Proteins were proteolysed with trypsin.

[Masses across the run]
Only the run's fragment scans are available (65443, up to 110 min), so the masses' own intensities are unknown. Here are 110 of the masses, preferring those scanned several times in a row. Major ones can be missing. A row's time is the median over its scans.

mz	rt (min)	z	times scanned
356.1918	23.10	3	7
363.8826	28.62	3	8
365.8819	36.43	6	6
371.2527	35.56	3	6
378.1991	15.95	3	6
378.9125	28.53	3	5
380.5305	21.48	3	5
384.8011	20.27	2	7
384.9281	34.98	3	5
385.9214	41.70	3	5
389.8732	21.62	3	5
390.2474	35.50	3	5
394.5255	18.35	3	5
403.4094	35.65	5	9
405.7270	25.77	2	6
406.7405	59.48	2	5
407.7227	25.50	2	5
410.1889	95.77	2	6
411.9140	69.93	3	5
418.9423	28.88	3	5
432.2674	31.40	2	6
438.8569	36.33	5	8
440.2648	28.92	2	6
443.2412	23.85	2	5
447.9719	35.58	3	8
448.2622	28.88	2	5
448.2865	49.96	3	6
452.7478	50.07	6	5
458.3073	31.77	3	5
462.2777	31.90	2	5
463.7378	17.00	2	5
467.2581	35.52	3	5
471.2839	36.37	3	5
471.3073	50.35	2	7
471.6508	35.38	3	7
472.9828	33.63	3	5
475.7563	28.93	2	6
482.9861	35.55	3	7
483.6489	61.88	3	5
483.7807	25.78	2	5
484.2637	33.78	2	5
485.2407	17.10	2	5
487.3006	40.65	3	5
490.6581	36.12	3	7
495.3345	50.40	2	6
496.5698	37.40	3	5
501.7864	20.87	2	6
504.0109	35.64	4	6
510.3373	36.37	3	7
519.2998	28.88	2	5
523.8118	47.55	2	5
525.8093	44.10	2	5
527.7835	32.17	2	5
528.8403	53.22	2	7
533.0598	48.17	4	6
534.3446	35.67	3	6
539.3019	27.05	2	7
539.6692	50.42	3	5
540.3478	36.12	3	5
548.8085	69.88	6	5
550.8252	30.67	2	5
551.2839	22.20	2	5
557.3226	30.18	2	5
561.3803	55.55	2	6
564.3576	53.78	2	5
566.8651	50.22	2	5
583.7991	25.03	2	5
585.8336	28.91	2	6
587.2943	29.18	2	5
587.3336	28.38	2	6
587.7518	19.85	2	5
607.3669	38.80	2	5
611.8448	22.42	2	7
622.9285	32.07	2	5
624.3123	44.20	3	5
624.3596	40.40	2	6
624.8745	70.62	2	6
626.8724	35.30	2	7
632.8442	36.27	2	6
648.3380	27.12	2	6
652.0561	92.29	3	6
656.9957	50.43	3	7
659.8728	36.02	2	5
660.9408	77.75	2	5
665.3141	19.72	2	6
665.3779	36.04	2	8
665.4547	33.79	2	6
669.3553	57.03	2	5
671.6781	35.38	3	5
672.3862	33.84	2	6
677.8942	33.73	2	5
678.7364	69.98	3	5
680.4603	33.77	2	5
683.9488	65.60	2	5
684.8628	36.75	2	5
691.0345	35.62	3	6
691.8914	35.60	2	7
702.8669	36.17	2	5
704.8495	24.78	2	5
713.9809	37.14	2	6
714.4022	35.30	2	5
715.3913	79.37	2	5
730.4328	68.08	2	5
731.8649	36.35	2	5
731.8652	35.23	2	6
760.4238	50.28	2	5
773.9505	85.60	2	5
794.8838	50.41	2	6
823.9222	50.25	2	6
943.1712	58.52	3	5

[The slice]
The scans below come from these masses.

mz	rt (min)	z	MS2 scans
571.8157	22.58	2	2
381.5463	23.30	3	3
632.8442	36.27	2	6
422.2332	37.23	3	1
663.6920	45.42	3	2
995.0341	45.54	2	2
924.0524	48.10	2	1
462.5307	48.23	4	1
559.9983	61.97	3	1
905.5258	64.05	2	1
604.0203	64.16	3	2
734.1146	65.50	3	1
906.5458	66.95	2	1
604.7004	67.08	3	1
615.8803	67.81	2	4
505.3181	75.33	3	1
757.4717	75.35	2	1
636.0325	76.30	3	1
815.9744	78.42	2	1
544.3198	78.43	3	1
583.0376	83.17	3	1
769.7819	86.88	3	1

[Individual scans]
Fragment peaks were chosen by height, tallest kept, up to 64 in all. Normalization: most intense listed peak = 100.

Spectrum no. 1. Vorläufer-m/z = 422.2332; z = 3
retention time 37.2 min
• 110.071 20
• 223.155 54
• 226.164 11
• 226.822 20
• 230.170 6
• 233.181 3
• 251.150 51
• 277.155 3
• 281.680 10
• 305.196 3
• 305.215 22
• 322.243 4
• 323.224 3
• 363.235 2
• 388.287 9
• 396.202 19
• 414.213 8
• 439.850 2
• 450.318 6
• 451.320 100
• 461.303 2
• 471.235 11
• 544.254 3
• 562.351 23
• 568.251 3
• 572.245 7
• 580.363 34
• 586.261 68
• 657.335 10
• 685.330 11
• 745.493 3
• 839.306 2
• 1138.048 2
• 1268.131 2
Suggested sequence: HIYGDVEK[TMTpro] (confident)
Assignments: 451.320 (y1); 226.164 (y1++); 580.363 (y2); 251.150 (b2); 414.213 (b3); 471.235 (b4); 586.261 (b5); 685.330 (b6); 562.351 (y2-H2O); 281.680 (y2-H2O++); 396.202 (b3-H2O); 568.251 (b5-H2O); 223.155 (a2); 657.335 (a6); 277.155 (int IY); 110.071 (Imm-H); 305.215 (intact tag)

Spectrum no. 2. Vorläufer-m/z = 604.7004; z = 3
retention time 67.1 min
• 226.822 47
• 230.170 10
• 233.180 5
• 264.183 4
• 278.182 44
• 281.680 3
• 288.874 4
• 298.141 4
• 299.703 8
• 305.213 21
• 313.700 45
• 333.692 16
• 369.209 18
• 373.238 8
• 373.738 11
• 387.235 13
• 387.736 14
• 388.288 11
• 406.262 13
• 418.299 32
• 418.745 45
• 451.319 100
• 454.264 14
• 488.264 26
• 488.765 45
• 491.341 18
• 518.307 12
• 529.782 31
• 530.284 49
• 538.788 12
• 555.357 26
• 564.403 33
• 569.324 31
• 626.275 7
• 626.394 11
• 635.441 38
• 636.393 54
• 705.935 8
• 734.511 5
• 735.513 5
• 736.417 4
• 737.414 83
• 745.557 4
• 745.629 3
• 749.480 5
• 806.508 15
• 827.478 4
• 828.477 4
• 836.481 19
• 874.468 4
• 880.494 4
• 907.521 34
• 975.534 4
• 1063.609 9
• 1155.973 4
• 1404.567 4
Suggested sequence: [TMTpro]-TYPAVAVGIGQK[TMTpro] (tentative) or [TMTpro]-TYPAVAVGLGQK[TMTpro] (tentative)
Assignments (top candidate): 451.319 (y1); 636.393 (y3); 749.480 (y4); 806.508 (y5); 406.262 (b1); 569.324 (b2); 737.414 (b4); 836.481 (b5); 907.521 (b6); 1063.609 (b8); 281.680 (y2-NH3++); 305.213 (intact tag)

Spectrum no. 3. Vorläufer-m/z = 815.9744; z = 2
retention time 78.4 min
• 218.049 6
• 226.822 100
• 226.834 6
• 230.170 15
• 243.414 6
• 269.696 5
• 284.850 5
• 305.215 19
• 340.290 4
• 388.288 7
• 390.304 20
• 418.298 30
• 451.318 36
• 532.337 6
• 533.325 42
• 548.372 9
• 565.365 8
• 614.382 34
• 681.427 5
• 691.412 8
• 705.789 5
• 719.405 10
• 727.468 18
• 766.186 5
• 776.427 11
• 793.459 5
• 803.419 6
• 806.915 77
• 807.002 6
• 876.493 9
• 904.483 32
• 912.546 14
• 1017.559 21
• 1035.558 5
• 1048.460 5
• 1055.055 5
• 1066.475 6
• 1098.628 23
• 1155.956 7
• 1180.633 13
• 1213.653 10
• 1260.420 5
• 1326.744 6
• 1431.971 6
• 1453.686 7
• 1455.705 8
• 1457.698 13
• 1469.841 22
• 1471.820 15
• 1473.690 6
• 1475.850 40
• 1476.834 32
Suggested sequence: [TMTpro]-LDWGQIYK[TMTpro] (confident)
Assignments: 451.318 (y1); 614.382 (y2); 727.468 (y3); 912.546 (y5); 1098.628 (y6); 1213.653 (y7); 418.298 (b1); 533.325 (b2); 719.405 (b3); 776.427 (b4); 904.483 (b5); 1017.559 (b6); 1180.633 (b7); 390.304 (a1); 691.412 (a3); 876.493 (a5); 305.215 (intact tag)

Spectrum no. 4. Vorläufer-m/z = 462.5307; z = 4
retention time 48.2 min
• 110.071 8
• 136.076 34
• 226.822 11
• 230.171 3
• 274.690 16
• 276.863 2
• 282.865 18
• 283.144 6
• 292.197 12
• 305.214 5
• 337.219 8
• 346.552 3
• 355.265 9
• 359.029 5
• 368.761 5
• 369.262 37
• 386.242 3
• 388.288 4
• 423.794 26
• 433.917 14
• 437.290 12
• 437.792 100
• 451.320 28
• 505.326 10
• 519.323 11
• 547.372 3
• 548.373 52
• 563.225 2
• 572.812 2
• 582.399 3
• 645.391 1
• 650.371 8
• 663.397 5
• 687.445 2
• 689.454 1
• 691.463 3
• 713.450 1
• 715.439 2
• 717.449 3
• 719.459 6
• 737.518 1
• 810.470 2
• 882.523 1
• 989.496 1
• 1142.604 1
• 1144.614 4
Suggested sequence: [TMTpro]-K[TMTpro]HYFDPK[TMTpro] (confident)
Assignments: 451.320 (y1); 548.373 (y2); 274.690 (y2++); 663.397 (y3); 810.470 (y4); 737.518 (b1); 369.262 (b1++); 437.792 (b2++); 292.197 (b2+++); 519.323 (b3++); 346.552 (b3+++); 650.371 (b5++); 433.917 (b5+++); 645.391 (y3-H2O); 563.225 (int HYFD); 110.071 (Imm-H); 136.076 (Imm-Y); 305.214 (intact tag)

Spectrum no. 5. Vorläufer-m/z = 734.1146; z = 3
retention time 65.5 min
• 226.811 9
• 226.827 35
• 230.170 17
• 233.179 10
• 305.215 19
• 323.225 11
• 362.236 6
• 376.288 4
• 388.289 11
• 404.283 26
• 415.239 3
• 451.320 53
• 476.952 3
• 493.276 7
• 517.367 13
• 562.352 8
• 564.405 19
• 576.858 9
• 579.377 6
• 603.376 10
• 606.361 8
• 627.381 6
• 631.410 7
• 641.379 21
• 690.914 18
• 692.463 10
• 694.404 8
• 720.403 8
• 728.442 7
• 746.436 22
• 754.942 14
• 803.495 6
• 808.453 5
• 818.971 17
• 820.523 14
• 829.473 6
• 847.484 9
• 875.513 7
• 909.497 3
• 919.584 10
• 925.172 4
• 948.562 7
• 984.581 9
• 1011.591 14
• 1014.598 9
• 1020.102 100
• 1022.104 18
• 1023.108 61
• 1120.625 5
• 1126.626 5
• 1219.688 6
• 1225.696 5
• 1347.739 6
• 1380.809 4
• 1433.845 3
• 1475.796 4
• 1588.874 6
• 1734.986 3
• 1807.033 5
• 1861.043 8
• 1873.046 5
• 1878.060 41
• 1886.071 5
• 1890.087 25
Suggested sequence: [TMTpro]-GMLNK[TMTpro]EVQQLK[TMTpro] (confident)
Assignments: 451.320 (y1); 564.405 (y2); 692.463 (y3); 820.523 (y4); 919.584 (y5); 362.236 (b1); 493.276 (b2); 606.361 (b3); 720.403 (b4); 576.858 (b5++); 641.379 (b6++); 1380.809 (b7); 690.914 (b7++); 754.942 (b8++); 818.971 (b9++); 875.513 (b10++); 803.495 (y4-NH3); 728.442 (prec-NH3+++); 305.215 (intact tag)

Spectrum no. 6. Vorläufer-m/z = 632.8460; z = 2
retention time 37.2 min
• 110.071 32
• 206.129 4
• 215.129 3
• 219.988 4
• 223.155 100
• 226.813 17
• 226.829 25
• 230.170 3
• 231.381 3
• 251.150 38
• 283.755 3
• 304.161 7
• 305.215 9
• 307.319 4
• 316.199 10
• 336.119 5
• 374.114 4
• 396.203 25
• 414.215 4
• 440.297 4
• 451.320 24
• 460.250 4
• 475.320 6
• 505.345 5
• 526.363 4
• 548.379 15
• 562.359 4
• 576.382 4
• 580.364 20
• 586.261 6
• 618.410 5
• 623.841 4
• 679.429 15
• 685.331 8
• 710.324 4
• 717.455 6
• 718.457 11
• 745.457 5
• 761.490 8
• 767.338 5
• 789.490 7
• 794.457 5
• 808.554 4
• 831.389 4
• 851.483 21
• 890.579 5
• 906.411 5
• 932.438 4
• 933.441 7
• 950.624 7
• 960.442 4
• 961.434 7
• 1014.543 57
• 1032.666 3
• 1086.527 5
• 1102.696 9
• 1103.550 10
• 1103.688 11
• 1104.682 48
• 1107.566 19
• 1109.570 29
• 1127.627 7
Same neutral mass as scan 1, in a different charge state and at about the same time. The peaks in common include scan 1's b2, b3, b5, b6, y1 and y2.
Suggested sequence: HIYGDVEK[TMTpro] (confident)
Assignments: 451.320 (y1); 580.364 (y2); 679.429 (y3); 794.457 (y4); 851.483 (y5); 1014.543 (y6); 1127.627 (y7); 251.150 (b2); 414.215 (b3); 586.261 (b5); 685.331 (b6); 396.203 (b3-H2O); 223.155 (a2); 623.841 (prec-H2O++); 336.119 (int YGD); 110.071 (Imm-H); 305.215 (intact tag)

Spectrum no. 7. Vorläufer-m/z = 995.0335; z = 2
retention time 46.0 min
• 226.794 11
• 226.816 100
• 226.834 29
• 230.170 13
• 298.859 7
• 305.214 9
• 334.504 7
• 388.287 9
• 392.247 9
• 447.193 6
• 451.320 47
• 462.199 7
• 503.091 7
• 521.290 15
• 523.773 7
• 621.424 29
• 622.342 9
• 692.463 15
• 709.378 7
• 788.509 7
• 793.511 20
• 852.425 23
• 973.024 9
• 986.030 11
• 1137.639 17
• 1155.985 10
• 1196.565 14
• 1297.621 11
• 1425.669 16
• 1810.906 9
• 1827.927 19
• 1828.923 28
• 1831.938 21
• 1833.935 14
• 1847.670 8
Suggested sequence: [TMTpro]-SETTETQN[Deamidated]TAGLK[TMTpro] (fairly confident) or [TMTpro]-SETTETQ[Deamidated]NTAGLK[TMTpro] (doubtful)
Assignments (top candidate): 451.320 (y1); 621.424 (y3); 692.463 (y4); 793.511 (y5); 1137.639 (y8); 392.247 (b1); 521.290 (b2); 622.342 (b3); 852.425 (b5); 1196.565 (b8); 1297.621 (b9); 1425.669 (b11); 986.030 (prec-H2O++); 305.214 (intact tag)

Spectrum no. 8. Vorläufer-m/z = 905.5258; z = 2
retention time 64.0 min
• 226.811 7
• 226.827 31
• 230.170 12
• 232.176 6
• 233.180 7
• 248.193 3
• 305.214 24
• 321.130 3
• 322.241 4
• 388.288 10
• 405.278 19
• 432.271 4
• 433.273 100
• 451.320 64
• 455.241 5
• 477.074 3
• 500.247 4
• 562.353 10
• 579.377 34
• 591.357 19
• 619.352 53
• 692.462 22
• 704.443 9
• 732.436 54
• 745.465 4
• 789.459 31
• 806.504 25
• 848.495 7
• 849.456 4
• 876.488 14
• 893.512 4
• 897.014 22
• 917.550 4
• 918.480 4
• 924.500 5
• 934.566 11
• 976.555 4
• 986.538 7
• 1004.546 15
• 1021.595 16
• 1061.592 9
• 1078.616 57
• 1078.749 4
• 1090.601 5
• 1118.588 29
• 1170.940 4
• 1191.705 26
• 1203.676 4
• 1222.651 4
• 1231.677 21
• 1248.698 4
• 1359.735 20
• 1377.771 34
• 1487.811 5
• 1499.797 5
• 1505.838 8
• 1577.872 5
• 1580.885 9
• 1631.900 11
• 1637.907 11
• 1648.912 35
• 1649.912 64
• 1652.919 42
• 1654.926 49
Suggested sequence: [TMTpro]-QWLGSQNLQK[TMTpro] (confident)
Assignments: 451.320 (y1); 579.377 (y2); 692.462 (y3); 806.504 (y4); 934.566 (y5); 1021.595 (y6); 1078.616 (y7); 1191.705 (y8); 1377.771 (y9); 433.273 (b1); 619.352 (b2); 732.436 (b3); 789.459 (b4); 876.488 (b5); 1004.546 (b6); 1118.588 (b7); 1231.677 (b8); 1359.735 (b9); 562.353 (y2-NH3); 1061.592 (y7-NH3); 986.538 (b6-H2O); 405.278 (a1); 591.357 (a2); 704.443 (a3); 848.495 (a5); 976.555 (a6); 1090.601 (a7); 1203.676 (a8); 897.014 (prec-NH3++); 305.214 (intact tag)

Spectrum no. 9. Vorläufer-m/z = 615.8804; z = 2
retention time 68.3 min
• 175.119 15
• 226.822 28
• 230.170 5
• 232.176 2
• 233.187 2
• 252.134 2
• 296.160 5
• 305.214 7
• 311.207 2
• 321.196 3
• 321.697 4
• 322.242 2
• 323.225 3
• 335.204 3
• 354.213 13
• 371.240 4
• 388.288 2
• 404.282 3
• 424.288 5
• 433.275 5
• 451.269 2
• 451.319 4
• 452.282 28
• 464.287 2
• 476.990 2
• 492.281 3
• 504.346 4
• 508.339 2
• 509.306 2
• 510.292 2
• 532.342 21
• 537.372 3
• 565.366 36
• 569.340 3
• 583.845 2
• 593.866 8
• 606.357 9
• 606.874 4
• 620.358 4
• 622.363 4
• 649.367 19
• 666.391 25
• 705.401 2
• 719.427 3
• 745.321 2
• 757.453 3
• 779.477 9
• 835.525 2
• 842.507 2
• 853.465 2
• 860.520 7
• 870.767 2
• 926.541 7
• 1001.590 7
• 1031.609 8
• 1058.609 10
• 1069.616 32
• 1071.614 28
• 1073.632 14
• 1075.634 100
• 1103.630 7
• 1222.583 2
Suggested sequence: [TMTpro]-FLPPTPVR (confident)
Assignments: 175.119 (y1); 371.240 (y3); 569.340 (y5); 666.391 (y6); 779.477 (y7); 452.282 (b1); 565.366 (b2); 860.520 (b5); 354.213 (y3-NH3); 649.367 (y6-NH3); 842.507 (b5-H2O); 424.288 (a1); 537.372 (a2); 606.874 (prec-H2O++); 296.160 (int PPT); 492.281 (int PPTPV); 305.214 (intact tag)

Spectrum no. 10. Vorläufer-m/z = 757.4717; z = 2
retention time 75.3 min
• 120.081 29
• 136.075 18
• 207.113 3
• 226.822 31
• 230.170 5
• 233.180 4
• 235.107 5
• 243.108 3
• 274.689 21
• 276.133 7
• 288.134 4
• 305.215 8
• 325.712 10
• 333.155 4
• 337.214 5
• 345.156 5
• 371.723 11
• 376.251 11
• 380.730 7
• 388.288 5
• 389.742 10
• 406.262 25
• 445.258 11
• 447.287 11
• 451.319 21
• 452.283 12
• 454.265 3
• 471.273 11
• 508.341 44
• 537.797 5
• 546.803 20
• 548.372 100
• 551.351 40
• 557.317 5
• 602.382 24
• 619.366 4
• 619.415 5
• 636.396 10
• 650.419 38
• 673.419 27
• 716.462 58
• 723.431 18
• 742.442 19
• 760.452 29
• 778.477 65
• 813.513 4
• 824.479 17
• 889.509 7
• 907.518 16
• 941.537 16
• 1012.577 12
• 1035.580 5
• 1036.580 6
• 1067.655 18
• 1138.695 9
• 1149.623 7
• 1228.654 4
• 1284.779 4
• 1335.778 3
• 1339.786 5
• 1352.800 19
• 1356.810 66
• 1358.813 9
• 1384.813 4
Suggested sequence: [TMTpro]-AAPVLGIALTQR (fairly confident)
Assignments: 1067.655 (y10); 1138.695 (y11); 376.251 (b1); 447.287 (b2); 813.513 (b6); 305.215 (intact tag)
Another precursor seems to contribute: [TMTpro]-FVVQYATDSMTSQGK[TMTpro] [z=3] - 451.319 (y1); 508.341 (y2); 551.351 (b2); 636.396 (y3); 650.419 (b3); 723.431 (y4); 778.477 (b4); 824.479 (y5); 941.537 (b5); 1012.577 (b6); 1228.654 (b8)

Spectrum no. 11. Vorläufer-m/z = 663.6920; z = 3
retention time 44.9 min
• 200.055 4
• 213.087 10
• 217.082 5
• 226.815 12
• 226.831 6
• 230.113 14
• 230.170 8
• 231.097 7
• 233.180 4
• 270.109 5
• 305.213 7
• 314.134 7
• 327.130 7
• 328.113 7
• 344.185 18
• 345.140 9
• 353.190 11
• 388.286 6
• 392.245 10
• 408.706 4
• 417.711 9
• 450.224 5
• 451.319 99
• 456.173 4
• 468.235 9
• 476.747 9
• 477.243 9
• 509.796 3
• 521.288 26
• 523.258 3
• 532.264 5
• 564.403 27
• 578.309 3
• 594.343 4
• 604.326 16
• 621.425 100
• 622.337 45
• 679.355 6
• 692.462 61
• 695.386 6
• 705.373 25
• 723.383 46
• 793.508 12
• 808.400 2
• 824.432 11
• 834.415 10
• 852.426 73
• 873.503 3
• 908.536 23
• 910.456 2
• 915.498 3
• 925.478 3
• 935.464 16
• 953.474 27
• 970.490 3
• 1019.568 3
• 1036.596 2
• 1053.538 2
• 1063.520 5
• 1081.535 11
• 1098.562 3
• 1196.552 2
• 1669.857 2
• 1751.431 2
The same neutral mass as scan 7, in a different charge state. Shared peaks include scan 7's b2, b3, b5, b8, y1, y3, y4 and y5.
Suggested sequence: [TMTpro]-SETTETQN[Deamidated]TAGLK[TMTpro] (confident)
Assignments: 451.319 (y1); 564.403 (y2); 621.425 (y3); 692.462 (y4); 793.508 (y5); 908.536 (y6); 1036.596 (y7); 392.245 (b1); 521.288 (b2); 622.337 (b3); 723.383 (b4); 852.426 (b5); 953.474 (b6); 1081.535 (b7); 1196.552 (b8); 1019.568 (y7-NH3); 509.796 (y7-H2O++); 604.326 (b3-H2O); 705.373 (b4-H2O); 834.415 (b5-H2O); 935.464 (b6-H2O); 1063.520 (b7-H2O); 594.343 (a3); 695.386 (a4); 824.432 (a5); 925.478 (a6); 1053.538 (a7); 213.087 (int ET-H2O); 217.082 (int N[Deamidated]T); 230.113 (int TQ); 231.097 (int ET); 327.130 (int TQN[Deamidated]-H2O); 345.140 (int TQN[Deamidated]); 305.213 (intact tag)

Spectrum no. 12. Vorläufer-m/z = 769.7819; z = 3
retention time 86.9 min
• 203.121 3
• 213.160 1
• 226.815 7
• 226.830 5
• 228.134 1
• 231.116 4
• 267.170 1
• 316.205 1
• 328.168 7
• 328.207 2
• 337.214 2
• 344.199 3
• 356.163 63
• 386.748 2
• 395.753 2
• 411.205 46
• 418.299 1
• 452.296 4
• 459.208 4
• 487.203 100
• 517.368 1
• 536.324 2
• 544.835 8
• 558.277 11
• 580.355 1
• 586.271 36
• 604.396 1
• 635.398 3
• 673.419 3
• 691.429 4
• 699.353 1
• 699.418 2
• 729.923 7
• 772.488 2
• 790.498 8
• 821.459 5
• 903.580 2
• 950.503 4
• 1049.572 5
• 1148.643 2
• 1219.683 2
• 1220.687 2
Suggested sequence: [TMTpro]-LVSSVLNAAVVEGEPIHLR (fairly confident)
Assignments: 635.398 (y5); 821.459 (y7); 950.503 (y8); 1049.572 (y9); 1148.643 (y10); 1219.683 (y11); 418.299 (b1); 517.368 (b2); 604.396 (b3); 691.429 (b4); 790.498 (b5); 903.580 (b6); 673.419 (b4-H2O); 772.488 (b5-H2O); 1220.687 (y11 iso1)

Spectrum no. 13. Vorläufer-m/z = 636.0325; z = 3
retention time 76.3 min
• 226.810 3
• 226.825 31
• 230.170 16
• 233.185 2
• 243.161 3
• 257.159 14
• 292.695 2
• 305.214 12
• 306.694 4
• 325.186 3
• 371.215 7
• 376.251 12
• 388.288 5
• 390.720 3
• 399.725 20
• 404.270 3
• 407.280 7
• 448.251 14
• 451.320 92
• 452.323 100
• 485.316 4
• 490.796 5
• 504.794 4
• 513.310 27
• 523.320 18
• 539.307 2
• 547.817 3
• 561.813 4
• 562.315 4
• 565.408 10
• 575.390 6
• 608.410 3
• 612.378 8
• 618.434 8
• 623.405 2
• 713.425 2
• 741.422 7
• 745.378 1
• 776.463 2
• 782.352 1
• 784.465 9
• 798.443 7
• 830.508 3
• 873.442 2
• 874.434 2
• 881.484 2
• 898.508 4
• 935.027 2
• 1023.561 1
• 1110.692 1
Suggested sequence: [TMTpro]-AHVEGPLNFWK[TMTpro] (confident)
Assignments: 451.320 (y1); 784.465 (y3); 898.508 (y4); 376.251 (b1); 513.310 (b2); 257.159 (b2++); 612.378 (b3); 306.694 (b3++); 741.422 (b4); 371.215 (b4++); 798.443 (b5); 399.725 (b5++); 448.251 (b6++); 504.794 (b7++); 561.813 (b8++); 881.484 (y4-NH3); 390.720 (b5-H2O++); 485.316 (a2); 713.425 (a4); 325.186 (int PLN); 305.214 (intact tag); 562.315 (b8++ iso1)

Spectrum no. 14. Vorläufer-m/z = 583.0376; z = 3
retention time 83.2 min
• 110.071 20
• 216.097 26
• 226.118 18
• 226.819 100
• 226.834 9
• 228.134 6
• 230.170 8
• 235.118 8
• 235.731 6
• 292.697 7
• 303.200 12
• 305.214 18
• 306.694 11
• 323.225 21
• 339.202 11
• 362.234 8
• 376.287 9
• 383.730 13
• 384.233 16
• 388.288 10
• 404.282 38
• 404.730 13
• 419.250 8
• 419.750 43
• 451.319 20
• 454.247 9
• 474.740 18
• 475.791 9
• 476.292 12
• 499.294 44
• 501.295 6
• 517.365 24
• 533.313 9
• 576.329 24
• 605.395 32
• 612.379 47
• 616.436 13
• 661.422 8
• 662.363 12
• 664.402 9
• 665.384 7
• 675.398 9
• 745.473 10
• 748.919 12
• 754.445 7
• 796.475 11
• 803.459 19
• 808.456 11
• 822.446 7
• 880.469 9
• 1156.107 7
Suggested sequence: [TMTpro]-GVDVQLLIPGK[TMTpro] (fairly confident) or [TMTpro]-GVDVQILIPGK[TMTpro] (doubtful)
Assignments (top candidate): 451.319 (y1); 605.395 (y3); 303.200 (y3++); 362.234 (b1); 576.329 (b3); 675.398 (b4); 803.459 (b5); 305.214 (intact tag)

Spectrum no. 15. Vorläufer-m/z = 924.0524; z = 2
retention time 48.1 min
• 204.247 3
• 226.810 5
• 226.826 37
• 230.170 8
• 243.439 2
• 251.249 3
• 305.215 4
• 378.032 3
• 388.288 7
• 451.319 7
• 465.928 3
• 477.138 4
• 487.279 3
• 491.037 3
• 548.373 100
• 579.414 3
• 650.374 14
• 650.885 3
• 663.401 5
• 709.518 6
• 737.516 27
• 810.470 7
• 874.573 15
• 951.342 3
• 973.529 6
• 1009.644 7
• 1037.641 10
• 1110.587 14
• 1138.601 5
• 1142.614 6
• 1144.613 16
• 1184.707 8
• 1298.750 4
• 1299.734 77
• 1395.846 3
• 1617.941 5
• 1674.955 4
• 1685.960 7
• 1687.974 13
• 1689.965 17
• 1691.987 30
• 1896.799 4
Same neutral mass as scan 4, in a different charge state and at about the same time. Shared peaks include that scan's b1, b5++, y1, y2, y3 and y4.
Suggested sequence: [TMTpro]-K[TMTpro]HYFDPK[TMTpro] (confident)
Assignments: 451.319 (y1); 548.373 (y2); 663.401 (y3); 810.470 (y4); 973.529 (y5); 1110.587 (y6); 737.516 (b1); 874.573 (b2); 1037.641 (b3); 1184.707 (b4); 1299.734 (b5); 650.374 (b5++); 709.518 (a1); 1009.644 (a3); 305.215 (intact tag)

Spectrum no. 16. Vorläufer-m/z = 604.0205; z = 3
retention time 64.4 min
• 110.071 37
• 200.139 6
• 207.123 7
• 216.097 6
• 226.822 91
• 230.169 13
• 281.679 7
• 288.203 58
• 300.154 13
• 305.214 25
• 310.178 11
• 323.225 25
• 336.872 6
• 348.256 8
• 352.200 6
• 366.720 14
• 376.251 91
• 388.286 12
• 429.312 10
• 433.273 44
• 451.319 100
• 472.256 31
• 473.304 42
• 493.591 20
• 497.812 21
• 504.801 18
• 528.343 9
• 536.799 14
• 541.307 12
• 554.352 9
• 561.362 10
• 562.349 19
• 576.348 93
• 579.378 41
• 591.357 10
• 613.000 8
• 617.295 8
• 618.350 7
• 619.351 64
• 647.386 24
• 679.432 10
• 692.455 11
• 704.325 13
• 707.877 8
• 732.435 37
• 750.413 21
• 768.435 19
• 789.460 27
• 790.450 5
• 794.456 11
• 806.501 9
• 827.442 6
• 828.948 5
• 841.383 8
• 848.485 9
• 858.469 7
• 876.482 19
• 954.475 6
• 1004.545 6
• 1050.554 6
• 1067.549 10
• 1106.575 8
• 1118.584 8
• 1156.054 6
The same neutral mass as scan 8, in a different charge state and at about the same time. Shared peaks include that scan's b4, b5, b6, b7, y1, y2, y3 and y4.
Suggested sequence: [TMTpro]-QWLGSQNLQK[TMTpro] (confident)
Assignments: 451.319 (y1); 579.378 (y2); 692.455 (y3); 806.501 (y4); 433.273 (b1); 619.351 (b2); 732.435 (b3); 789.460 (b4); 876.482 (b5); 1004.545 (b6); 1118.584 (b7); 562.349 (y2-NH3); 281.679 (y2-NH3++); 858.469 (b5-H2O); 591.357 (a2); 305.214 (intact tag)

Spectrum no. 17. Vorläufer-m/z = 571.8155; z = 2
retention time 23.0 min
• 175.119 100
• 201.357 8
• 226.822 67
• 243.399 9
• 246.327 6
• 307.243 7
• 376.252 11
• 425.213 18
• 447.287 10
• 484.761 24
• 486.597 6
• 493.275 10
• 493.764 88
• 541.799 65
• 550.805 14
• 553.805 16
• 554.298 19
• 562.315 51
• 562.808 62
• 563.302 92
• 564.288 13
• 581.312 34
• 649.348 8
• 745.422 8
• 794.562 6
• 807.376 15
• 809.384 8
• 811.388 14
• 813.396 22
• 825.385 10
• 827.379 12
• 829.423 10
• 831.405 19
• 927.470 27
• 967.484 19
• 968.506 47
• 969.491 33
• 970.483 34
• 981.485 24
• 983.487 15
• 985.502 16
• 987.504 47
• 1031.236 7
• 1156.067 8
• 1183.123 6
Suggested sequence: [TMTpro]-AADSYRR (fairly confident)
Assignments: 175.119 (y1); 581.312 (y4); 376.252 (b1); 447.287 (b2); 562.315 (b3); 649.348 (b4); 968.506 (b6); 484.761 (b6++); 564.288 (y4-NH3); 562.808 (prec-H2O++); 563.302 (prec-NH3++)

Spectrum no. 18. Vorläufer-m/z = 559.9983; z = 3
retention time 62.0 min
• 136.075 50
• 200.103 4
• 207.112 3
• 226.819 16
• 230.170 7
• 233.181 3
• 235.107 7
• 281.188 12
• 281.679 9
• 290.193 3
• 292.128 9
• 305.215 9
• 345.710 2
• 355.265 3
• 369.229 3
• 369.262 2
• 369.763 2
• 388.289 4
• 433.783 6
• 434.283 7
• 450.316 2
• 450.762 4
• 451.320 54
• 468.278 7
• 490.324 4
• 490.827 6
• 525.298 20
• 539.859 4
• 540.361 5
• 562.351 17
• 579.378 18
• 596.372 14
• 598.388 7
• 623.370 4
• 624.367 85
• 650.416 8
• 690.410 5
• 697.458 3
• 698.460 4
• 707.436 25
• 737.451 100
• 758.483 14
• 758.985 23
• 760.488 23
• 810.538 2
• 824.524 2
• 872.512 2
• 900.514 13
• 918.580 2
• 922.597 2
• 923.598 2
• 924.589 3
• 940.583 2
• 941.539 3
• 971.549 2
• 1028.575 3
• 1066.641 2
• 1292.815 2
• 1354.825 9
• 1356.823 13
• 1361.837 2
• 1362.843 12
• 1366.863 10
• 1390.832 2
Suggested sequence: [TMTpro]-YGVIYAGAQK[TMTpro] (confident)
Assignments: 451.320 (y1); 579.378 (y2); 290.193 (y2++); 650.416 (y3); 707.436 (y4); 941.539 (y6); 468.278 (b1); 525.298 (b2); 624.367 (b3); 737.451 (b4); 900.514 (b5); 971.549 (b6); 1028.575 (b7); 562.351 (y2-NH3); 281.679 (y2-NH3++); 690.410 (y4-NH3); 345.710 (y4-NH3++); 596.372 (a3); 200.103 (int AQ); 207.112 (int YA-CO); 235.107 (int YA); 292.128 (int YAG); 136.075 (Imm-Y); 305.215 (intact tag)

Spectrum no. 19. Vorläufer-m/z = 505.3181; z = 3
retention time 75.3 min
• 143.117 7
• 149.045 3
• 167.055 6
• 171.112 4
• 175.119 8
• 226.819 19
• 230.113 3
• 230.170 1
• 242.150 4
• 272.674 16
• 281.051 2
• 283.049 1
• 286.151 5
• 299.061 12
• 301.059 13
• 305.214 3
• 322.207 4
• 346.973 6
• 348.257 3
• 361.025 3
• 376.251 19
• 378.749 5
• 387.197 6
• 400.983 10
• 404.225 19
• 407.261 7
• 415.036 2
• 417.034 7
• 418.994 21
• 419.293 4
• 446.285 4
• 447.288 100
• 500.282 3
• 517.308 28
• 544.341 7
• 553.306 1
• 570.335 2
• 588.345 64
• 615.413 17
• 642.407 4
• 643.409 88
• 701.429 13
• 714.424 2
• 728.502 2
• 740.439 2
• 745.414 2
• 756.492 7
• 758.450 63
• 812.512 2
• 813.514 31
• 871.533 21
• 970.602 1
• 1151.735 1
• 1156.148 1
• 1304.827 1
Same neutral mass as scan 10, in a different charge state and at about the same time. Recurring here: that scan's b1, b2 and b6.
Suggested sequence: [TMTpro]-AAPVLGIALTQR (confident)
Assignments: 175.119 (y1); 404.225 (y3); 517.308 (y4); 588.345 (y5); 701.429 (y6); 758.450 (y7); 871.533 (y8); 970.602 (y9); 376.251 (b1); 447.288 (b2); 544.341 (b3); 643.409 (b4); 756.492 (b5); 813.514 (b6); 286.151 (y2-NH3); 387.197 (y3-NH3); 500.282 (y4-NH3); 570.335 (y5-H2O); 740.439 (y7-H2O); 348.257 (a1); 419.293 (a2); 615.413 (a4); 728.502 (a5); 143.117 (int LG-CO); 171.112 (int LG); 230.113 (int TQ); 242.150 (int GIA); 305.214 (intact tag)

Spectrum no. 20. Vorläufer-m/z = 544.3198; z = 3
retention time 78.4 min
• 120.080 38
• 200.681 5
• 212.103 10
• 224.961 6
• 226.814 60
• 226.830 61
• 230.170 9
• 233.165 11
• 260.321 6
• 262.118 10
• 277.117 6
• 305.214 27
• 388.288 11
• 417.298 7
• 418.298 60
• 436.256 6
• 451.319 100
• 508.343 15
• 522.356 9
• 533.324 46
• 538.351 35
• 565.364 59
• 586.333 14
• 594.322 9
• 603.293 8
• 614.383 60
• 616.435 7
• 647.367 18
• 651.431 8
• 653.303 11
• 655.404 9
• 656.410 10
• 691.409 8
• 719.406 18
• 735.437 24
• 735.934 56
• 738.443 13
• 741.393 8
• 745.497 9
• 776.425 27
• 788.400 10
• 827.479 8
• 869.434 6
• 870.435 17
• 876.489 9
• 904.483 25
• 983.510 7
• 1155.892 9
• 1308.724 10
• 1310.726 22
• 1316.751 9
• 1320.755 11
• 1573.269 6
The same neutral mass as scan 3, at another charge and at about the same time. Shared peaks include scan 3's b1, b2, b3, b4, b5, y1 and y2.
Suggested sequence: [TMTpro]-LDWGQIYK[TMTpro] (confident)
Assignments: 451.319 (y1); 614.383 (y2); 418.298 (b1); 533.324 (b2); 719.406 (b3); 776.425 (b4); 904.483 (b5); 691.409 (a3); 876.489 (a5); 305.214 (intact tag)

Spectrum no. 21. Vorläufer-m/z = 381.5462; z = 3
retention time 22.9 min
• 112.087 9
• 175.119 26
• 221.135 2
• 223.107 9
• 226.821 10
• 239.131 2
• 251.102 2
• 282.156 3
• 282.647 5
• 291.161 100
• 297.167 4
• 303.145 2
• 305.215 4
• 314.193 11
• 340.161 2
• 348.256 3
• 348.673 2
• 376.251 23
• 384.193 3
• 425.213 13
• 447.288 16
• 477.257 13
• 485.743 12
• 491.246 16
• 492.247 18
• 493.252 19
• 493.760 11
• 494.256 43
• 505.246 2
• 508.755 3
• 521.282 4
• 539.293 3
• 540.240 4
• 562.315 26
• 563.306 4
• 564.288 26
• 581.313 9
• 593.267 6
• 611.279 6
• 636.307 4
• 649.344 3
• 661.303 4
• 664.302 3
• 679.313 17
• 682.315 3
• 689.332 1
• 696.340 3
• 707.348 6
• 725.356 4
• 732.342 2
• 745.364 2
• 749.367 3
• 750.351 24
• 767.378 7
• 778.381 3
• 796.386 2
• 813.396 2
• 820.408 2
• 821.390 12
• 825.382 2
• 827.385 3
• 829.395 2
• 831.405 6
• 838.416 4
Same neutral mass as scan 17, at another charge and at about the same time. Shared peaks include scan 17's b1, b2, b3, b4, y1 and y4.
Suggested sequence: [TMTpro]-AADSYRR (confident)
Assignments: 175.119 (y1); 581.313 (y4); 291.161 (y4++); 696.340 (y5); 348.673 (y5++); 767.378 (y6); 384.193 (y6++); 376.251 (b1); 447.288 (b2); 562.315 (b3); 649.344 (b4); 314.193 (y2-NH3); 477.257 (y3-NH3); 239.131 (y3-NH3++); 563.306 (y4-H2O); 564.288 (y4-NH3); 282.156 (y4-H2O++); 282.647 (y4-NH3++); 679.313 (y5-NH3); 340.161 (y5-NH3++); 749.367 (y6-H2O); 750.351 (y6-NH3); 348.256 (a1); 223.107 (int SY-CO); 251.102 (int SY); 112.087 (Imm-R-NH3); 305.215 (intact tag)

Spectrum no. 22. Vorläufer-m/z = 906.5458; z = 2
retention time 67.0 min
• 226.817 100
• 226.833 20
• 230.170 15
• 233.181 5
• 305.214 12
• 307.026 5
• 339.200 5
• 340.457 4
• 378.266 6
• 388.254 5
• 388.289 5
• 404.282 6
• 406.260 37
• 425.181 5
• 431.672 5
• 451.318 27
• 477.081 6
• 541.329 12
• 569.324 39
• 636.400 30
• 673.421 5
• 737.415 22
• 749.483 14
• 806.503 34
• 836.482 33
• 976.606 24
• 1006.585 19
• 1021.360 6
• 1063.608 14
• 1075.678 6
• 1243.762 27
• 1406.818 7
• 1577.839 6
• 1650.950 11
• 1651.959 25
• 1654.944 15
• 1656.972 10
Suggested sequence: [TMTpro]-TYPAVAVGIGQK[TMTpro] (tentative) or [TMTpro]-TYPAVAVGLGQK[TMTpro] (tentative)
Assignments (top candidate): 451.318 (y1); 636.400 (y3); 749.483 (y4); 806.503 (y5); 976.606 (y7); 1075.678 (y8); 1243.762 (y10); 1406.818 (y11); 406.260 (b1); 569.324 (b2); 737.415 (b4); 836.482 (b5); 1006.585 (b7); 1063.608 (b8); 378.266 (a1); 541.329 (a2); 339.200 (int PAVA); 305.214 (intact tag)

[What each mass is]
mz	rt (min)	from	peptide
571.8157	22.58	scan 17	[TMTpro]-AADSYRR
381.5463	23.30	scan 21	[TMTpro]-AADSYRR
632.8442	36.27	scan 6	HIYGDVEK[TMTpro]
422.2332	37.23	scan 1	HIYGDVEK[TMTpro]
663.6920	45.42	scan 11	[TMTpro]-SETTETQN[Deamidated]TAGLK[TMTpro]
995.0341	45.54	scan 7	[TMTpro]-SETTETQN[Deamidated]TAGLK[TMTpro] (site uncertain)
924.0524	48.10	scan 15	[TMTpro]-K[TMTpro]HYFDPK[TMTpro]
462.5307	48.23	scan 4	[TMTpro]-K[TMTpro]HYFDPK[TMTpro]
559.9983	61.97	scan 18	[TMTpro]-YGVIYAGAQK[TMTpro]
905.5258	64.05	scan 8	[TMTpro]-QWLGSQNLQK[TMTpro]
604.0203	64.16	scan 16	[TMTpro]-QWLGSQNLQK[TMTpro]
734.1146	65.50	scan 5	[TMTpro]-GMLNK[TMTpro]EVQQLK[TMTpro]
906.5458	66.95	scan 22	[TMTpro]-TYPAVAVGIGQK[TMTpro] (I or L uncertain)
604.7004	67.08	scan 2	[TMTpro]-TYPAVAVGIGQK[TMTpro] (I or L uncertain)
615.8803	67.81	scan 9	[TMTpro]-FLPPTPVR
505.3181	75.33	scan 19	[TMTpro]-AAPVLGIALTQR
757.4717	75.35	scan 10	[TMTpro]-AAPVLGIALTQR
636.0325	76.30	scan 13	[TMTpro]-AHVEGPLNFWK[TMTpro]
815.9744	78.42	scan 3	[TMTpro]-LDWGQIYK[TMTpro]
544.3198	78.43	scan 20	[TMTpro]-LDWGQIYK[TMTpro]
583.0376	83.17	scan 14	[TMTpro]-GVDVQLLIPGK[TMTpro]
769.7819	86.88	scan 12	[TMTpro]-LVSSVLNAAVVEGEPIHLR